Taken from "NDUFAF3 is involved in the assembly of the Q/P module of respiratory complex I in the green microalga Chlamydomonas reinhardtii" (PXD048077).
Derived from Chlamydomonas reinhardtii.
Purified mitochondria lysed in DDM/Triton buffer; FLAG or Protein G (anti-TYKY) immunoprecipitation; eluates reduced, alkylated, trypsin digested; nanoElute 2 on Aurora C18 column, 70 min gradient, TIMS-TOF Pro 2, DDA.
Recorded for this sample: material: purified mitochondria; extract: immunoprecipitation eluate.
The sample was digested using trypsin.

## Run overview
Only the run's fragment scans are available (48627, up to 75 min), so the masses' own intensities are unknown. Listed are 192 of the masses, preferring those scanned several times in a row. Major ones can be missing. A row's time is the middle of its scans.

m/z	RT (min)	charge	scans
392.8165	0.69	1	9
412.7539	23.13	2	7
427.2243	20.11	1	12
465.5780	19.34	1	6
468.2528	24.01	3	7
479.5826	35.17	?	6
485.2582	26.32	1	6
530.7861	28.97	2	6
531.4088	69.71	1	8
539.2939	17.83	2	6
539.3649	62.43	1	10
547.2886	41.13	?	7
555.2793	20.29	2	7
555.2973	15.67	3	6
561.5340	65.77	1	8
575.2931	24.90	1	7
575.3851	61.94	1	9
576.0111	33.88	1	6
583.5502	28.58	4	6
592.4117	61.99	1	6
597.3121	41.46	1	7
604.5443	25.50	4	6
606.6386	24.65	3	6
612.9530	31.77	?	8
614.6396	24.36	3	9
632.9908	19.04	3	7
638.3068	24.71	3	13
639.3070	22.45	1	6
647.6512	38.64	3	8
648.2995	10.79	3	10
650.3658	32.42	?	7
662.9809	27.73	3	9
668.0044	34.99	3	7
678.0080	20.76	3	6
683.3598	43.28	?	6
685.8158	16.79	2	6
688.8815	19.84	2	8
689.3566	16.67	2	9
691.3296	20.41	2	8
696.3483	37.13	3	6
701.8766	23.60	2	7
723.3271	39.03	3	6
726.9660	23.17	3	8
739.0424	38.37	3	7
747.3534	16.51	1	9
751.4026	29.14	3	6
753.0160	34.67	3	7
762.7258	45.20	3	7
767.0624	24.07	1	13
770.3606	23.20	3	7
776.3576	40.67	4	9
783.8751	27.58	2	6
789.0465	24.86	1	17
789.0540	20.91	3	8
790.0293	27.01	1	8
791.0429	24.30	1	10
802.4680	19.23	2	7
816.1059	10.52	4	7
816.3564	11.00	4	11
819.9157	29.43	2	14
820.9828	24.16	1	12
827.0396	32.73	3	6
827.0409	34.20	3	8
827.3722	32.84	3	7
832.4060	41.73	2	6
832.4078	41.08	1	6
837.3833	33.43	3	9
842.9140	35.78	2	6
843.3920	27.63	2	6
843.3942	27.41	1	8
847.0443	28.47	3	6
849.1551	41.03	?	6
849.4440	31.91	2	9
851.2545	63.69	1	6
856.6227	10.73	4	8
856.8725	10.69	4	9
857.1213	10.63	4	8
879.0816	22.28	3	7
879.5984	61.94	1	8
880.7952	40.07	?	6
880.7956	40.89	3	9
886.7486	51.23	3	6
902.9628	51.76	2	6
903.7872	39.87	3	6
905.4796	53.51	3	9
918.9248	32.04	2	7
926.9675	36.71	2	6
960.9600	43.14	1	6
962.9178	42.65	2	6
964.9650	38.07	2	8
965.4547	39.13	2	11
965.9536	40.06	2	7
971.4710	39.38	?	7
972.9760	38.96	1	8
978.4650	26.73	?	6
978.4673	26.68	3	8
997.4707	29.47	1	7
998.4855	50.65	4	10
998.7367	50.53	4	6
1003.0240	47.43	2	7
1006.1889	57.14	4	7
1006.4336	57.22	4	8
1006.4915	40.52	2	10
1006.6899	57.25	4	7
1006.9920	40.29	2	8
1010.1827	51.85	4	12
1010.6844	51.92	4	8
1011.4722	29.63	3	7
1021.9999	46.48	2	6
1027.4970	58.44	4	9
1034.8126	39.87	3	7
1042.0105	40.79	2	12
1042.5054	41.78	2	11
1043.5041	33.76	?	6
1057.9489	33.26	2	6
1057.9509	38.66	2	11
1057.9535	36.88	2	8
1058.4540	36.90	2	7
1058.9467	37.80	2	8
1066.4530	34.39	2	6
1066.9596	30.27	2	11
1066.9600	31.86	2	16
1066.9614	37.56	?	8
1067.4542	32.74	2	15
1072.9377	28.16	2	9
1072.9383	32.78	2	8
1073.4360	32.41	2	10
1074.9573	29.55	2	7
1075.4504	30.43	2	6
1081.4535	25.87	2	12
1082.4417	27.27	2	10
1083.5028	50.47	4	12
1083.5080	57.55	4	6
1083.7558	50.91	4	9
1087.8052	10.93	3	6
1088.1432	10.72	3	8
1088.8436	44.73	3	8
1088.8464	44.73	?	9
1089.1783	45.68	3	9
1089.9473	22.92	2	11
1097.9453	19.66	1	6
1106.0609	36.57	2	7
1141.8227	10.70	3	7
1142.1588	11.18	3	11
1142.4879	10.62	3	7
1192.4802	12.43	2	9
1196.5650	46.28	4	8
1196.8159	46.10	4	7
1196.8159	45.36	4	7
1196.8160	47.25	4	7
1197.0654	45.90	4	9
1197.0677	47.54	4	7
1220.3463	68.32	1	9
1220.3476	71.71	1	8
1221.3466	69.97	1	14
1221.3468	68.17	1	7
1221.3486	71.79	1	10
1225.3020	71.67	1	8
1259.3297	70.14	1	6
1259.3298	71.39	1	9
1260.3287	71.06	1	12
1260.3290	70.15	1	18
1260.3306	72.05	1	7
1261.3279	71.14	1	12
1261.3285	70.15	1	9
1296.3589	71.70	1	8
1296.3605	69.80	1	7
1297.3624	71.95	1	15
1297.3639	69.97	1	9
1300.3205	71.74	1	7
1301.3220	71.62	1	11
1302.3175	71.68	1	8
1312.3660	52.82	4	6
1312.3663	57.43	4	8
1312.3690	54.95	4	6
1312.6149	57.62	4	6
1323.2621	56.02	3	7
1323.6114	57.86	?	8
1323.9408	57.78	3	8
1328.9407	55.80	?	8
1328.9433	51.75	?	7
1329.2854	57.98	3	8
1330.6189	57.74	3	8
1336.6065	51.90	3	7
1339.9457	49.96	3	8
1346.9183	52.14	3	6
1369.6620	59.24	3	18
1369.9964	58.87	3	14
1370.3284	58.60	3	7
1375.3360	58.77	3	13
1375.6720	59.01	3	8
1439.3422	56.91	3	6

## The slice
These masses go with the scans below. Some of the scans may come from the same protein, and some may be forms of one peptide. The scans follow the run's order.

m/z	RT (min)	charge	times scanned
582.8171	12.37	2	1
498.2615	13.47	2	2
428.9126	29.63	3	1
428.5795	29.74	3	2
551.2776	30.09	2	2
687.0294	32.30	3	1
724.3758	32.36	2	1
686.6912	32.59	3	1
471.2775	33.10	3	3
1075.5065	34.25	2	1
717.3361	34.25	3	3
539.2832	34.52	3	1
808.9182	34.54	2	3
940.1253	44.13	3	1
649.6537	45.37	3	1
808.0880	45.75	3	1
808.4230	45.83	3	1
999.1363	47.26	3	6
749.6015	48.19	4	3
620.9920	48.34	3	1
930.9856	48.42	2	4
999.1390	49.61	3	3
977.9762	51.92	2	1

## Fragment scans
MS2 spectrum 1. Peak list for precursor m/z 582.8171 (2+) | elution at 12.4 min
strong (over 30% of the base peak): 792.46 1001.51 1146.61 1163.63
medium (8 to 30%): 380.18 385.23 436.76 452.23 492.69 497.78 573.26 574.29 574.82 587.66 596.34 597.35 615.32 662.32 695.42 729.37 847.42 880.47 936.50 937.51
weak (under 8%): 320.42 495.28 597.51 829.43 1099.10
Peak labels:
- 596.34: y(5)
- 695.42: y(6)
- 792.46: y(7)
- 936.50: y(9)
- 1001.51: b(10)-NH3
Sequence: EVGSPVTGYKK [85%]
From: thioredoxin-dependent peroxiredoxin (CHLRE_17g743897v5, A0A2K3CRX7)

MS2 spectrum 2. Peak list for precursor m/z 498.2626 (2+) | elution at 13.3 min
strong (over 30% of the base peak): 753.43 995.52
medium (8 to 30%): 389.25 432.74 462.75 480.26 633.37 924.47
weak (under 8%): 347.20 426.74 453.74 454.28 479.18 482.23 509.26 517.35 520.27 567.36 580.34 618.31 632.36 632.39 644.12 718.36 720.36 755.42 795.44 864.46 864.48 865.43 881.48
Peak labels:
- 389.25: y(3)
- 453.74: y(7)-H2O 2+
- 462.75: y(7) 2+
- 479.18: b(4)
- 517.35: y(4)
- 632.36: y(5)
- 720.36: b(6)
- 795.44: y(6)
- 924.47: y(7)
- 995.52: parent
Sequence: AEYDKLTR [99%]
From: thioredoxin-dependent peroxiredoxin (CHLRE_17g743897v5, A0A2K3CRX7)
Likely interfering peptide: LQGEIAHVK (2+, m/z 497.79): y(4) 454.28, y(5) 567.36, y(7) 753.43, y(8) 881.48

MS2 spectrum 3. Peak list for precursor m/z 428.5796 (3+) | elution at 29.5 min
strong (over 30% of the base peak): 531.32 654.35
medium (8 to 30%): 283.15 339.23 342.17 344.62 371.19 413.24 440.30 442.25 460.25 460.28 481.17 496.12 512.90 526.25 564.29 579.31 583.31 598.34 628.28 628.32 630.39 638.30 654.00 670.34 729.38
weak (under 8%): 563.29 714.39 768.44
Peak labels:
- 283.15: b(5)-H2O 2+
- 339.23: b(3)
- 371.19: internal-AVAE
- 413.24: internal-VAEL
- 460.28: y(4)
- 526.25: internal-PLEDA
- 531.32: y(5)
- 583.31: b(5)
- 630.39: y(6)
- 654.35: b(6)
Sequence: KPLEDAVAELAK [90%]
From: thioredoxin-dependent peroxiredoxin (CHLRE_17g743897v5, A0A2K3CRX7)

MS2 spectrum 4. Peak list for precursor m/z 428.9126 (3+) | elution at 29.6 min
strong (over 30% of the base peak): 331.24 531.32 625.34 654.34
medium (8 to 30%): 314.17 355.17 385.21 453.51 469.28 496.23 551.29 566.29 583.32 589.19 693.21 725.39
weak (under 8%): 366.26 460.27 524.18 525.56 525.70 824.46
Peak labels:
- 331.24: y(3)
- 385.21: internal-AELA
- 460.27: y(4)
- 531.32: y(5)
- 566.29: b(5)-NH3
- 583.32: b(5)
- 654.34: b(6)
- 824.46: b(8)
Sequence: KPLEDAVAELAK selected as M+1 [85%]
From: thioredoxin-dependent peroxiredoxin (CHLRE_17g743897v5, A0A2K3CRX7)

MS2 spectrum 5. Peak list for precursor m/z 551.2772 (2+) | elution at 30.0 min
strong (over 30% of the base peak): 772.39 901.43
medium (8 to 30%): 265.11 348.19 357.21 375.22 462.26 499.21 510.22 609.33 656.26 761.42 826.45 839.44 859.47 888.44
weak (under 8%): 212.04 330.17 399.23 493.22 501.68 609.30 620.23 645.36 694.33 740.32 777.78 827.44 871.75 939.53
Peak labels:
- 330.17: b(3)
- 357.21: y(3)-H2O
- 375.22: y(3)
- 462.26: y(4)
- 609.33: y(5)
- 772.39: y(6)
- 901.43: y(7)
Sequence: SLEYFSEVK [99%]
From: thioredoxin-dependent peroxiredoxin (CHLRE_17g743897v5, A0A2K3CRX7)

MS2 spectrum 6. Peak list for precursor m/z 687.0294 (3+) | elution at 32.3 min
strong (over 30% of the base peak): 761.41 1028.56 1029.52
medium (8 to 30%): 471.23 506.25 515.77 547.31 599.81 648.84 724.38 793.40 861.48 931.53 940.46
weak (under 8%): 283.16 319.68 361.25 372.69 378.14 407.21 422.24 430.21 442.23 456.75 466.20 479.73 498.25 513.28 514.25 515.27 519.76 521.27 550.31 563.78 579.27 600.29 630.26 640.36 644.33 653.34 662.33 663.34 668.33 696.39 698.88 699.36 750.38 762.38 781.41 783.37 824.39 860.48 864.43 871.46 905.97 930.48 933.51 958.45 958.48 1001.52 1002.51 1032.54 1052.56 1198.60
Peak labels:
- 361.25: y(3)
- 372.69: y(7)-NH3 2+
- 430.21: internal-APNF
- 471.23: b(9)-NH3 2+
- 479.73: b(9) 2+
- 506.25: b(10)-H2O 2+
- 513.28: b(5)
- 515.27: b(10) 2+
- 515.77: b(10) 2+ 13C
- 547.31: y(5)
- 550.31: y(11) 2+
- 563.78: b(11) 2+
- 644.33: y(6)-H2O
- 648.84: b(13) 2+
- 653.34: y(19) 3+
- 662.33: y(6)
- 696.39: a(7)
- 724.38: b(7)
- 761.41: y(7)
- 860.48: y(8)
- 861.48: y(8) 13C
- 871.46: b(8)
- 930.48: a(9)
- 931.53: y(9)
- 940.46: b(9)-H2O
- 958.48: b(9)
- 1001.52: a(10)
- 1002.51: a(10) 13C
- 1028.56: y(10)
- 1029.52: b(10)
Sequence: VGERAPNFSAPAVVDGEITK selected as M+2 [99%]
From: thioredoxin-dependent peroxiredoxin (CHLRE_17g743897v5, A0A2K3CRX7)

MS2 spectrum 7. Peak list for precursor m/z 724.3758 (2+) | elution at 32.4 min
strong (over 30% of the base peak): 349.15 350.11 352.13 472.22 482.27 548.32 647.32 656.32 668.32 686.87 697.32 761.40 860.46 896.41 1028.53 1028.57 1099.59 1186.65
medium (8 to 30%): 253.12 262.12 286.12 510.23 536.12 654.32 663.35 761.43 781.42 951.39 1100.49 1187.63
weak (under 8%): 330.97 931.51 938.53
Peak labels:
- 262.12: b(2)
- 349.15: b(3)
- 761.40: y(7)
- 860.46: y(8)
- 931.51: y(9)
- 1028.57: y(10)
- 1099.59: y(11)
- 1186.65: y(12)
Sequence: NFSAPAVVDGEITK [90%]
From: thioredoxin-dependent peroxiredoxin (CHLRE_17g743897v5, A0A2K3CRX7)

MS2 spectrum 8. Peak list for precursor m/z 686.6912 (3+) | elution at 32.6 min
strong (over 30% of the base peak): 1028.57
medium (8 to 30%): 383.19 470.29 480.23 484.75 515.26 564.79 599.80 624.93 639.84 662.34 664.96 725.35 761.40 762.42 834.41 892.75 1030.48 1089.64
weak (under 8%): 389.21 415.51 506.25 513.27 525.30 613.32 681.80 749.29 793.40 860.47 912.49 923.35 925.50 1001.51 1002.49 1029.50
Against scan 7, the neutral mass is about 610.31 Da heavier. Recurring here: that scan's y(7), y(8) and y(10).
Peak labels:
- 480.23: b(9) 2+
- 513.27: b(5)
- 599.80: b(12) 2+
- 662.34: y(6)
- 725.35: b(7)
- 761.40: y(7)
- 860.47: y(8)
- 1002.49: a(10)
- 1028.57: y(10)
- 1030.48: b(10)
Sequence: VGERAPN[Deamidated]FSAPAVVDGEITK [70%] or VGERAPNFSAPAVVDGEITK selected as M+1 [15%]
From: thioredoxin-dependent peroxiredoxin (CHLRE_17g743897v5, A0A2K3CRX7)

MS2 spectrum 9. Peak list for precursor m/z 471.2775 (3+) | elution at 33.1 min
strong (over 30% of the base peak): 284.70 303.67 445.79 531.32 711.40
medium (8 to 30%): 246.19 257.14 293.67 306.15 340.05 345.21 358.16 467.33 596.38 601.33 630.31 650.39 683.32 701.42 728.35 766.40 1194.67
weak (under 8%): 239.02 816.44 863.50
Peak labels:
- 358.16: internal-LED
- 467.33: b(4)
- 596.38: b(5)
- 701.42: y(7)
- 711.40: b(6)
- 816.44: y(8)
- 863.50: b(8)-H2O
- 1194.67: b(11)
Sequence: KKPLEDAVAELAK [90%]
From: thioredoxin-dependent peroxiredoxin (CHLRE_17g743897v5, A0A2K3CRX7)

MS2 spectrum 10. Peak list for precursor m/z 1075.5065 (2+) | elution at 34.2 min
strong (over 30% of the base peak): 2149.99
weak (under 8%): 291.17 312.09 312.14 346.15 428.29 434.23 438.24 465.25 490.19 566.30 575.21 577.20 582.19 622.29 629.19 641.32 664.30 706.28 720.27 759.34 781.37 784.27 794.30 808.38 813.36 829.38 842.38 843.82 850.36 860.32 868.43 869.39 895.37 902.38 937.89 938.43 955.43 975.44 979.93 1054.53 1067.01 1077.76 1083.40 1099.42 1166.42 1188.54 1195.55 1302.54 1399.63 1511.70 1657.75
Peak labels:
- 291.17: y(3)
- 438.24: y(4)
- 566.30: y(6)
- 622.29: b(5)-H2O
- 829.38: y(16) 2+
- 850.36: y(9)-NH3
- 938.43: y(10)
- 955.43: b(8)
- 975.44: y(18) 2+
- 1195.55: y(12)
- 1657.75: y(16)
- 2149.99: parent
Sequence: SLEYFSEVKEADDAGAFGSK [90%]
From: thioredoxin-dependent peroxiredoxin (CHLRE_17g743897v5, A0A2K3CRX7)

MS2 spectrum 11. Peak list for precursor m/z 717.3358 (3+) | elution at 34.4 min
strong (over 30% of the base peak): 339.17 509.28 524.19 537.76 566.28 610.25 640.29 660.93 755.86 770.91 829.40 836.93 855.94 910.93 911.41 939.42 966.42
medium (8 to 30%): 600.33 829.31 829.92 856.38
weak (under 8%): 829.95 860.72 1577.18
Peak labels:
- 509.28: y(5)
- 640.29: b(5)
- 755.86: y(15) 2+
- 829.40: y(16) 2+
- 856.38: b(7)
- 910.93: y(17) 2+
- 966.42: y(18)-H2O 2+
Sequence: SLEYFSEVKEADDAGAFGSK [90%]
From: thioredoxin-dependent peroxiredoxin (CHLRE_17g743897v5, A0A2K3CRX7)

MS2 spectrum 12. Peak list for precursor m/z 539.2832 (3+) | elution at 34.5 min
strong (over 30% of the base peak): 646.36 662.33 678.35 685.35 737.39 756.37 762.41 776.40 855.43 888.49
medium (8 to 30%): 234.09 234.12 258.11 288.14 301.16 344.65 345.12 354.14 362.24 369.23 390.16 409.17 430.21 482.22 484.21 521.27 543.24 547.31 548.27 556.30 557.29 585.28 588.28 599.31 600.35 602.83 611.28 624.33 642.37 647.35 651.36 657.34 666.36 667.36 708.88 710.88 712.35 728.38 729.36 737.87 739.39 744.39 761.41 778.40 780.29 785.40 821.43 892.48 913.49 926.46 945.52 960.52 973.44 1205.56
Peak labels:
- 430.21: b(4)
- 547.31: y(5)
- 588.28: b(6)
- 662.33: y(6)
- 667.36: y(13) 2+
- 728.38: a(8)
- 744.39: y(7)-NH3
- 756.37: b(8)
- 761.41: y(7)
- 855.43: b(9)
- 913.49: y(9)-H2O
Sequence: APNFSAPAVVDGEITK [90%]
From: thioredoxin-dependent peroxiredoxin (CHLRE_17g743897v5, A0A2K3CRX7)

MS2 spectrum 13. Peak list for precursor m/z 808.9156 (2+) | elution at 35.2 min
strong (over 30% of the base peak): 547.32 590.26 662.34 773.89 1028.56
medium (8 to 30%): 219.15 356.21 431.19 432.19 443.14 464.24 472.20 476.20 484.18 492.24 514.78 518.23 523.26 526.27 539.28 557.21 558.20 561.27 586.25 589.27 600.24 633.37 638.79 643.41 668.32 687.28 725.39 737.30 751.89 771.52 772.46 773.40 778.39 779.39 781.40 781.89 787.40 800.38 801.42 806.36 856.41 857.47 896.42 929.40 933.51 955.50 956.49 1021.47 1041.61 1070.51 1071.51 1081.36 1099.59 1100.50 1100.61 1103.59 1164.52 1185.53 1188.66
Relative to scan 12, this peptide measures about 0.99 Da heavier. The peaks in common include scan 12's y(5) and y(6). Shifted by that mass: scan 12's b(4) to 431.19, b(6) to 589.27, b(9) to 856.41.
Peak labels:
- 431.19: b(4)
- 514.78: y(10) 2+
- 518.23: b(5)
- 539.28: internal-PAVVDG
- 547.32: y(5)
- 561.27: a(6)
- 589.27: b(6)
- 662.34: y(6)
- 773.40: y(15) 2+
- 800.38: parent-NH3 2+
- 856.41: b(9)
- 955.50: b(10)
- 1028.56: y(10)
- 1070.51: b(11)
- 1099.59: y(11)
Sequence: APN[Deamidated]FSAPAVVDGEITK [70%]
From: thioredoxin-dependent peroxiredoxin (CHLRE_17g743897v5, A0A2K3CRX7), if the peptide is right

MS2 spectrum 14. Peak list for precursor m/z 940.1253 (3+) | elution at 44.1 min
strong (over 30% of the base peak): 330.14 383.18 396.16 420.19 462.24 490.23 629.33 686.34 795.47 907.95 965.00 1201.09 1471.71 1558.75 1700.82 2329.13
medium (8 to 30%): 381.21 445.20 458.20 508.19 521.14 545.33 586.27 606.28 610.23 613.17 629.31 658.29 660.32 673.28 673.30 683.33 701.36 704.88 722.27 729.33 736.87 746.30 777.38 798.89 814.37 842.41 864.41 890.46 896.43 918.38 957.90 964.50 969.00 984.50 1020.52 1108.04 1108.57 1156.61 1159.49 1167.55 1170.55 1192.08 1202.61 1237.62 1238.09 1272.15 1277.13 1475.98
Peak labels:
- 330.14: b(3)-H2O
- 462.24: a(5)
- 490.23: b(5)
- 545.33: y(4)
- 586.27: b(6)-H2O
- 746.30: b(7)-H2O
- 795.47: y(6)
- 842.41: y(15)-NH3 2+
- 1108.04: y(19) 2+
- 1192.08: y(21)-NH3 2+
- 1237.62: y(10)-H2O
- 1471.71: y(12)
- 1558.75: y(13)
- 1700.82: y(15)
- 2329.13: y(20)
Sequence: EFAAANC[Carbamidomethyl]QLIAASTDTEETHLAWIR [90%]
From: thioredoxin-dependent peroxiredoxin (CHLRE_17g743897v5, A0A2K3CRX7)

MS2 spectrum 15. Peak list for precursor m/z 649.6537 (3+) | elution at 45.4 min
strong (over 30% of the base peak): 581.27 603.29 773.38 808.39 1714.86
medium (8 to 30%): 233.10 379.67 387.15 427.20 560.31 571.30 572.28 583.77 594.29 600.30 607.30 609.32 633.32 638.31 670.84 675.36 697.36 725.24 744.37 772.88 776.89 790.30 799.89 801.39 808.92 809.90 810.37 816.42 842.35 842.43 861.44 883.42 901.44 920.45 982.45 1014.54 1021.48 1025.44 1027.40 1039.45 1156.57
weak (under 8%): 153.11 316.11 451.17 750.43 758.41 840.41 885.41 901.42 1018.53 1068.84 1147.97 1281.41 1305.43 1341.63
Peak labels:
- 233.10: b(2)
- 316.11: internal-DAE
- 387.15: internal-ADAE
- 609.32: y(5)
- 670.84: y(11)-H2O 2+
- 772.88: y(13) 2+
- 799.89: y(14)-NH3 2+
- 808.39: y(14) 2+
- 883.42: y(7)-H2O
- 901.44: y(7)
- 1341.63: y(11)-NH3
- 1714.86: y(15)
Sequence: TMVADAEKSLEYFSEVK [70%]
From: thioredoxin-dependent peroxiredoxin (CHLRE_17g743897v5, A0A2K3CRX7), if the peptide is right

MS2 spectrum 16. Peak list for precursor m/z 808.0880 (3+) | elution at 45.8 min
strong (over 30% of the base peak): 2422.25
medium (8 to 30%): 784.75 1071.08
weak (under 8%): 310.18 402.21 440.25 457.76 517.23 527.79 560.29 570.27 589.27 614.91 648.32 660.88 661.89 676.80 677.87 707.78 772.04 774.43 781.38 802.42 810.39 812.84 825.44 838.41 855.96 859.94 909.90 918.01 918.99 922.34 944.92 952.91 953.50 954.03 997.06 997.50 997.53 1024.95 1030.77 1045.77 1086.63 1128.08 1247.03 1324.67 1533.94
Peak labels:
- 517.23: b(5)
- 527.79: y(9) 2+
- 570.27: b(6)-H2O
- 802.42: parent-NH3 3+
- 825.44: y(7)
- 838.41: b(9)-NH3
- 855.96: b(17) 2+
- 918.01: y(17) 2+
- 953.50: y(18) 2+
- 2422.25: parent
Sequence: APNFSAPAVVDGEITKISLSDYK [60%]
From: thioredoxin-dependent peroxiredoxin (CHLRE_17g743897v5, A0A2K3CRX7), if the peptide is right

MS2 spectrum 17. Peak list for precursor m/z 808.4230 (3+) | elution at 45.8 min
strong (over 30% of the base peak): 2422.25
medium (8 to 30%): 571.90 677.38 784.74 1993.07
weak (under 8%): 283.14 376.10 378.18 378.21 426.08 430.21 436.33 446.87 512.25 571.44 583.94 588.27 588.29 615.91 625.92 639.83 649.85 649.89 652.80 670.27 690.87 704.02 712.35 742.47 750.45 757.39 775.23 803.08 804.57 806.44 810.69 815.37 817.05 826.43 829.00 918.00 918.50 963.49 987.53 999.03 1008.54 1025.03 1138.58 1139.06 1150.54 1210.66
Peak labels:
- 283.14: b(3)
- 430.21: b(4)
- 588.27: b(6)
- 712.35: y(6)
- 918.00: y(17) 2+
- 918.50: y(17) 2+ 13C
- 1138.58: b(22) 2+
- 1993.07: y(19)
- 2422.25: parent
Sequence: APNFSAPAVVDGEITKISLSDYK selected as M+1 [60%]
From: thioredoxin-dependent peroxiredoxin (CHLRE_17g743897v5, A0A2K3CRX7), if the peptide is right

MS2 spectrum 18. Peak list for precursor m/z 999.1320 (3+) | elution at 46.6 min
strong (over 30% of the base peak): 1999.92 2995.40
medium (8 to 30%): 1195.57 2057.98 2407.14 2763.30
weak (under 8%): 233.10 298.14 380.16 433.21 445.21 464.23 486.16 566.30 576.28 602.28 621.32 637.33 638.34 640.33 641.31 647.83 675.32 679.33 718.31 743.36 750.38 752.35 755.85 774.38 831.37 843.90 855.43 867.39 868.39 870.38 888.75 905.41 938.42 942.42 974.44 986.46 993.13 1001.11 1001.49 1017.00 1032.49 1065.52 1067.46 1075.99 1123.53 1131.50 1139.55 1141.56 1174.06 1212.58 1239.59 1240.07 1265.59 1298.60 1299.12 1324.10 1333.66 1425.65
Compared with scan 10, the neutral mass is about 845.38 Da heavier. The peaks in common include that scan's y(6), y(10) and y(12).
Peak labels:
- 566.30: y(6)
- 637.33: y(7)
- 718.31: b(7)
- 743.36: b(13) 2+
- 752.35: y(8)
- 755.85: y(15) 2+
- 867.39: y(9)
- 888.75: y(25) 3+
- 938.42: y(10)
- 993.13: parent-H2O 3+
- 1067.46: y(11)
- 1139.55: y(21) 2+
- 1195.57: y(12)
- 1239.59: y(23) 2+
- 1324.10: y(25)-NH3 2+
- 2057.98: b(18)
- 2407.14: y(22)
- 2763.30: y(26)
- 2995.40: parent
Sequence: TMVADAEKSLEYFSEVKEADDAGAFGSK [90%]
From: thioredoxin-dependent peroxiredoxin (CHLRE_17g743897v5, A0A2K3CRX7)

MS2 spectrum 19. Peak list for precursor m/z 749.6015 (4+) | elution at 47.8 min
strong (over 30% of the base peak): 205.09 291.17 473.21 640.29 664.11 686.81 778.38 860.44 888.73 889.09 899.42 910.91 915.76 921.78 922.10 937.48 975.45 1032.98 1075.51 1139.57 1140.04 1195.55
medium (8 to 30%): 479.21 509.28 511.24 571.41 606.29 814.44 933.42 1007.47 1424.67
The same neutral mass as scan 18, in a different charge state. Shared peaks include scan 18's y(12), y(21) 2+ and y(25) 3+.
Peak labels:
- 291.17: y(3)
- 509.28: y(5)
- 888.73: y(25) 3+
- 910.91: y(17) 2+
- 921.78: y(26) 3+
- 933.42: b(9)
- 975.45: y(18) 2+
- 1075.51: y(20) 2+
- 1139.57: y(21) 2+
- 1195.55: y(12)
Sequence: TMVADAEKSLEYFSEVKEADDAGAFGSK [90%]
From: thioredoxin-dependent peroxiredoxin (CHLRE_17g743897v5, A0A2K3CRX7)

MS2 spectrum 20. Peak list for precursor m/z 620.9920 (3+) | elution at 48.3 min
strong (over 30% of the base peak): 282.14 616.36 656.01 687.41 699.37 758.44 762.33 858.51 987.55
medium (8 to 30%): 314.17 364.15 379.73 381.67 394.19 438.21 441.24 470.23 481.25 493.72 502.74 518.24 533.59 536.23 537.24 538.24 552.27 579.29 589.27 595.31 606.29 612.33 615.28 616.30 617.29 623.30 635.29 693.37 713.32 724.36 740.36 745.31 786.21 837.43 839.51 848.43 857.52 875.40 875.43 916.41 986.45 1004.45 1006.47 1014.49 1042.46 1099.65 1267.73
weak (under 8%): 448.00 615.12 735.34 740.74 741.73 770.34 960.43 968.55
Peak labels:
- 364.15: b(3)
- 379.73: y(8) 2+
- 536.23: b(5)
- 615.28: b(6)-H2O
- 616.36: y(6)
- 687.41: y(7)
- 758.44: y(8)
- 762.33: b(7)
- 839.51: y(9)-H2O
- 848.43: y(17)-H2O 2+
- 857.52: y(9)
- 875.40: b(8)
- 968.55: y(10)-H2O
- 986.45: b(9)-H2O
- 1004.45: b(9)
- 1099.65: y(11)
Sequence: FDTTAPELEVAAGELGIK [90%]
From: thioredoxin-dependent peroxiredoxin (CHLRE_17g743897v5, A0A2K3CRX7)

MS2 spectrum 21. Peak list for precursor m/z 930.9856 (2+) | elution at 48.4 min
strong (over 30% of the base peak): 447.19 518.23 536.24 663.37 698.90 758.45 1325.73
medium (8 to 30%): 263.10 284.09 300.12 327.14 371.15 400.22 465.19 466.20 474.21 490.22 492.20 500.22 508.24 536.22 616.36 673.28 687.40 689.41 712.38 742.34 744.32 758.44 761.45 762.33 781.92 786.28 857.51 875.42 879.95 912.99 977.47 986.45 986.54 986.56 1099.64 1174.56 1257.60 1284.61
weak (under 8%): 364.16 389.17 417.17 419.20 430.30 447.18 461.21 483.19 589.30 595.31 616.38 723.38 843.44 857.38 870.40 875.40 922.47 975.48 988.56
Same neutral mass as scan 20, in a different charge state and at about the same time. The peaks in common include scan 20's b(5), b(7), b(8), y(6), y(7), y(8), y(9) and y(11).
Peak labels:
- 263.10: b(2)
- 389.17: internal-DTTA
- 430.30: y(4)
- 447.19: b(4)-H2O
- 465.19: b(4)
- 518.23: b(5)-H2O
- 536.24: b(5)
- 616.36: y(6)
- 663.37: y(13) 2+
- 687.40: y(7)
- 698.90: y(14) 2+
- 744.32: b(7)-H2O
- 758.44: y(8)
- 762.33: b(7)
- 857.51: y(9)
- 875.42: b(8)
- 922.47: parent-NH3 2+
- 986.45: b(9)-H2O
- 986.54: y(10)
- 1099.64: y(11)
- 1174.56: b(11)
- 1284.61: b(13)-H2O
- 1325.73: y(13)
Sequence: FDTTAPELEVAAGELGIK [99%]
From: thioredoxin-dependent peroxiredoxin (CHLRE_17g743897v5, A0A2K3CRX7)

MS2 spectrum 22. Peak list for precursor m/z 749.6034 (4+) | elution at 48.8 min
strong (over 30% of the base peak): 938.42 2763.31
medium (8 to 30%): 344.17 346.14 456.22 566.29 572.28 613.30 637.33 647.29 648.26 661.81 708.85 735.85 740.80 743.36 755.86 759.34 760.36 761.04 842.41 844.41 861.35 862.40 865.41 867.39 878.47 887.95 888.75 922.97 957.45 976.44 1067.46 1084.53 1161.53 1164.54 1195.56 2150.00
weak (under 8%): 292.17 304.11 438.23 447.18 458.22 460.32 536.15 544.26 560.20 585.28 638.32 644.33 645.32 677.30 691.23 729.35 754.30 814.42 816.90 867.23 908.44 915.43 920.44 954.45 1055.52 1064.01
The same neutral mass as scan 18, at another charge, but 2 min later. The peaks in common include that scan's y(7), y(9), y(10), y(11), y(12), y(15) 2+, y(25) 3+ and y(26).
Peak labels:
- 438.23: y(4)
- 458.22: b(9)-H2O 2+
- 566.29: y(6)
- 637.33: y(7)
- 743.36: b(13) 2+
- 755.86: y(15) 2+
- 867.39: y(9)
- 888.75: y(25) 3+
- 915.43: b(9)-H2O
- 938.42: y(10)
- 1067.46: y(11)
- 1195.56: y(12)
- 2150.00: y(20)
- 2763.31: y(26)
Sequence: TMVADAEKSLEYFSEVKEADDAGAFGSK [90%]
From: thioredoxin-dependent peroxiredoxin (CHLRE_17g743897v5, A0A2K3CRX7)

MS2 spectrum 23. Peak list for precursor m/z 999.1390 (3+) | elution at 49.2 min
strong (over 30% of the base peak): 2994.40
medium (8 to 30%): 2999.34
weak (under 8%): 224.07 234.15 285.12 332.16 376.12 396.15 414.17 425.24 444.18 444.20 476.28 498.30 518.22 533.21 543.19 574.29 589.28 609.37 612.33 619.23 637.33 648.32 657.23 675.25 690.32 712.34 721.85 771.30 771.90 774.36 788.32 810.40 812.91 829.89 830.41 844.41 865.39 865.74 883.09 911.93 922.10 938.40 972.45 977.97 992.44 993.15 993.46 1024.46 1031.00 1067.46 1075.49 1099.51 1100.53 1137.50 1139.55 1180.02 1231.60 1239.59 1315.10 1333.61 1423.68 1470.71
Same precursor as scan 18, but 3 min later. Recurring here: that scan's y(7), y(11), y(21) 2+ and y(23) 2+.
Peak labels:
- 234.15: y(2)
- 332.16: b(3)
- 589.28: y(12)-H2O 2+
- 637.33: y(7)
- 712.34: y(14) 2+
- 993.15: parent-H2O 3+
- 993.46: parent-NH3 3+
- 1067.46: y(11)
- 1075.49: y(20) 2+
- 1139.55: y(21) 2+
- 1180.02: b(21) 2+
- 1239.59: y(23) 2+
- 1423.68: y(14)
Sequence: TMVADAEKSLEYFSEVKEADDAGAFGSK [90%]
From: thioredoxin-dependent peroxiredoxin (CHLRE_17g743897v5, A0A2K3CRX7)

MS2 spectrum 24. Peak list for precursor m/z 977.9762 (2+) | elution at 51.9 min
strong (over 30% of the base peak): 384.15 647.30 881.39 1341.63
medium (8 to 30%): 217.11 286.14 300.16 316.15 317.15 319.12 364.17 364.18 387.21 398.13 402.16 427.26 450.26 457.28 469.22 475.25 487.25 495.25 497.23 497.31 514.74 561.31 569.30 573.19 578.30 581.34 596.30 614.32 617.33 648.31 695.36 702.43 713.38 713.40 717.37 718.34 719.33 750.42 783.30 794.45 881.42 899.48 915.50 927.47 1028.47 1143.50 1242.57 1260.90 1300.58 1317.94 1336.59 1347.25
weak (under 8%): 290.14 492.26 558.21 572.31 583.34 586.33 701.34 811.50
Peak labels:
- 317.15: a(3)
- 364.17: y(3)
- 384.15: b(4)-H2O
- 402.16: b(4)
- 497.23: b(5)-H2O
- 514.74: y(8) 2+
- 596.30: b(6)-H2O
- 614.32: b(6)
- 647.30: y(5)
- 695.36: b(7)-H2O
- 713.38: b(7)
- 718.34: y(6)
- 794.45: b(8)-H2O
- 881.39: y(7)
- 899.48: a(9)
- 927.47: b(9)
- 1028.47: y(8)
- 1143.50: y(9)
- 1242.57: y(10)
- 1341.63: y(11)
Sequence: ESQGLVVVDFYAPWC[Carbamidomethyl]GK [99%]
From: thioredoxin-dependent peroxiredoxin (CHLRE_17g743897v5, A0A2K3CRX7)

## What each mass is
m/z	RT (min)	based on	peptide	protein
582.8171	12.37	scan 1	EVGSPVTGYKK	thioredoxin-dependent peroxiredoxin (A0A2K3CRX7)
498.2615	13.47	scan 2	AEYDKLTR	thioredoxin-dependent peroxiredoxin (A0A2K3CRX7)
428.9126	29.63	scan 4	KPLEDAVAELAK selected as M+1	thioredoxin-dependent peroxiredoxin (A0A2K3CRX7)
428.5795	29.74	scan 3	KPLEDAVAELAK	thioredoxin-dependent peroxiredoxin (A0A2K3CRX7)
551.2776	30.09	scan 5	SLEYFSEVK	thioredoxin-dependent peroxiredoxin (A0A2K3CRX7)
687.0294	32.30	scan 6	VGERAPNFSAPAVVDGEITK selected as M+2	thioredoxin-dependent peroxiredoxin (A0A2K3CRX7)
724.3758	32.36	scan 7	NFSAPAVVDGEITK	thioredoxin-dependent peroxiredoxin (A0A2K3CRX7)
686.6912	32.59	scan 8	VGERAPN[Deamidated]FSAPAVVDGEITK (uncertain)	thioredoxin-dependent peroxiredoxin (A0A2K3CRX7)
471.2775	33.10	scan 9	KKPLEDAVAELAK	thioredoxin-dependent peroxiredoxin (A0A2K3CRX7)
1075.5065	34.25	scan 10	SLEYFSEVKEADDAGAFGSK	thioredoxin-dependent peroxiredoxin (A0A2K3CRX7)
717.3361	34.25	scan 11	SLEYFSEVKEADDAGAFGSK	thioredoxin-dependent peroxiredoxin (A0A2K3CRX7)
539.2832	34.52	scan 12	APNFSAPAVVDGEITK	thioredoxin-dependent peroxiredoxin (A0A2K3CRX7)
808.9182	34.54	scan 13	APN[Deamidated]FSAPAVVDGEITK (uncertain)	thioredoxin-dependent peroxiredoxin (A0A2K3CRX7), if the peptide is right
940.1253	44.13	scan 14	EFAAANC[Carbamidomethyl]QLIAASTDTEETHLAWIR	thioredoxin-dependent peroxiredoxin (A0A2K3CRX7)
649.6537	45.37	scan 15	TMVADAEKSLEYFSEVK (uncertain)	thioredoxin-dependent peroxiredoxin (A0A2K3CRX7), if the peptide is right
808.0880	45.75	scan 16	APNFSAPAVVDGEITKISLSDYK (uncertain)	thioredoxin-dependent peroxiredoxin (A0A2K3CRX7), if the peptide is right
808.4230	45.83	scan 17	APNFSAPAVVDGEITKISLSDYK selected as M+1 (uncertain)	thioredoxin-dependent peroxiredoxin (A0A2K3CRX7), if the peptide is right
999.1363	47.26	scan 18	TMVADAEKSLEYFSEVKEADDAGAFGSK	thioredoxin-dependent peroxiredoxin (A0A2K3CRX7)
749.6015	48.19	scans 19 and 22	TMVADAEKSLEYFSEVKEADDAGAFGSK	thioredoxin-dependent peroxiredoxin (A0A2K3CRX7)
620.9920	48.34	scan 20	FDTTAPELEVAAGELGIK	thioredoxin-dependent peroxiredoxin (A0A2K3CRX7)
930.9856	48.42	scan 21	FDTTAPELEVAAGELGIK	thioredoxin-dependent peroxiredoxin (A0A2K3CRX7)
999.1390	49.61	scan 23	TMVADAEKSLEYFSEVKEADDAGAFGSK	thioredoxin-dependent peroxiredoxin (A0A2K3CRX7)
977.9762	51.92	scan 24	ESQGLVVVDFYAPWC[Carbamidomethyl]GK	thioredoxin-dependent peroxiredoxin (A0A2K3CRX7)

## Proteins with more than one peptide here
- Scans 1, 2, 3, 4, 5, 6, 7, 8, 9, 10, 11, 12, 14, 18, 19, 20, 21, 22, 23 and 24: 13 peptides of thioredoxin-dependent peroxiredoxin (CHLRE_17g743897v5, A0A2K3CRX7). These scans cover residues 79-98, 135-159, 253-280, 288-312, 335-352 and 365-387 of its 387 residues. Scans 13, 15, 16 and 17 may belong here too.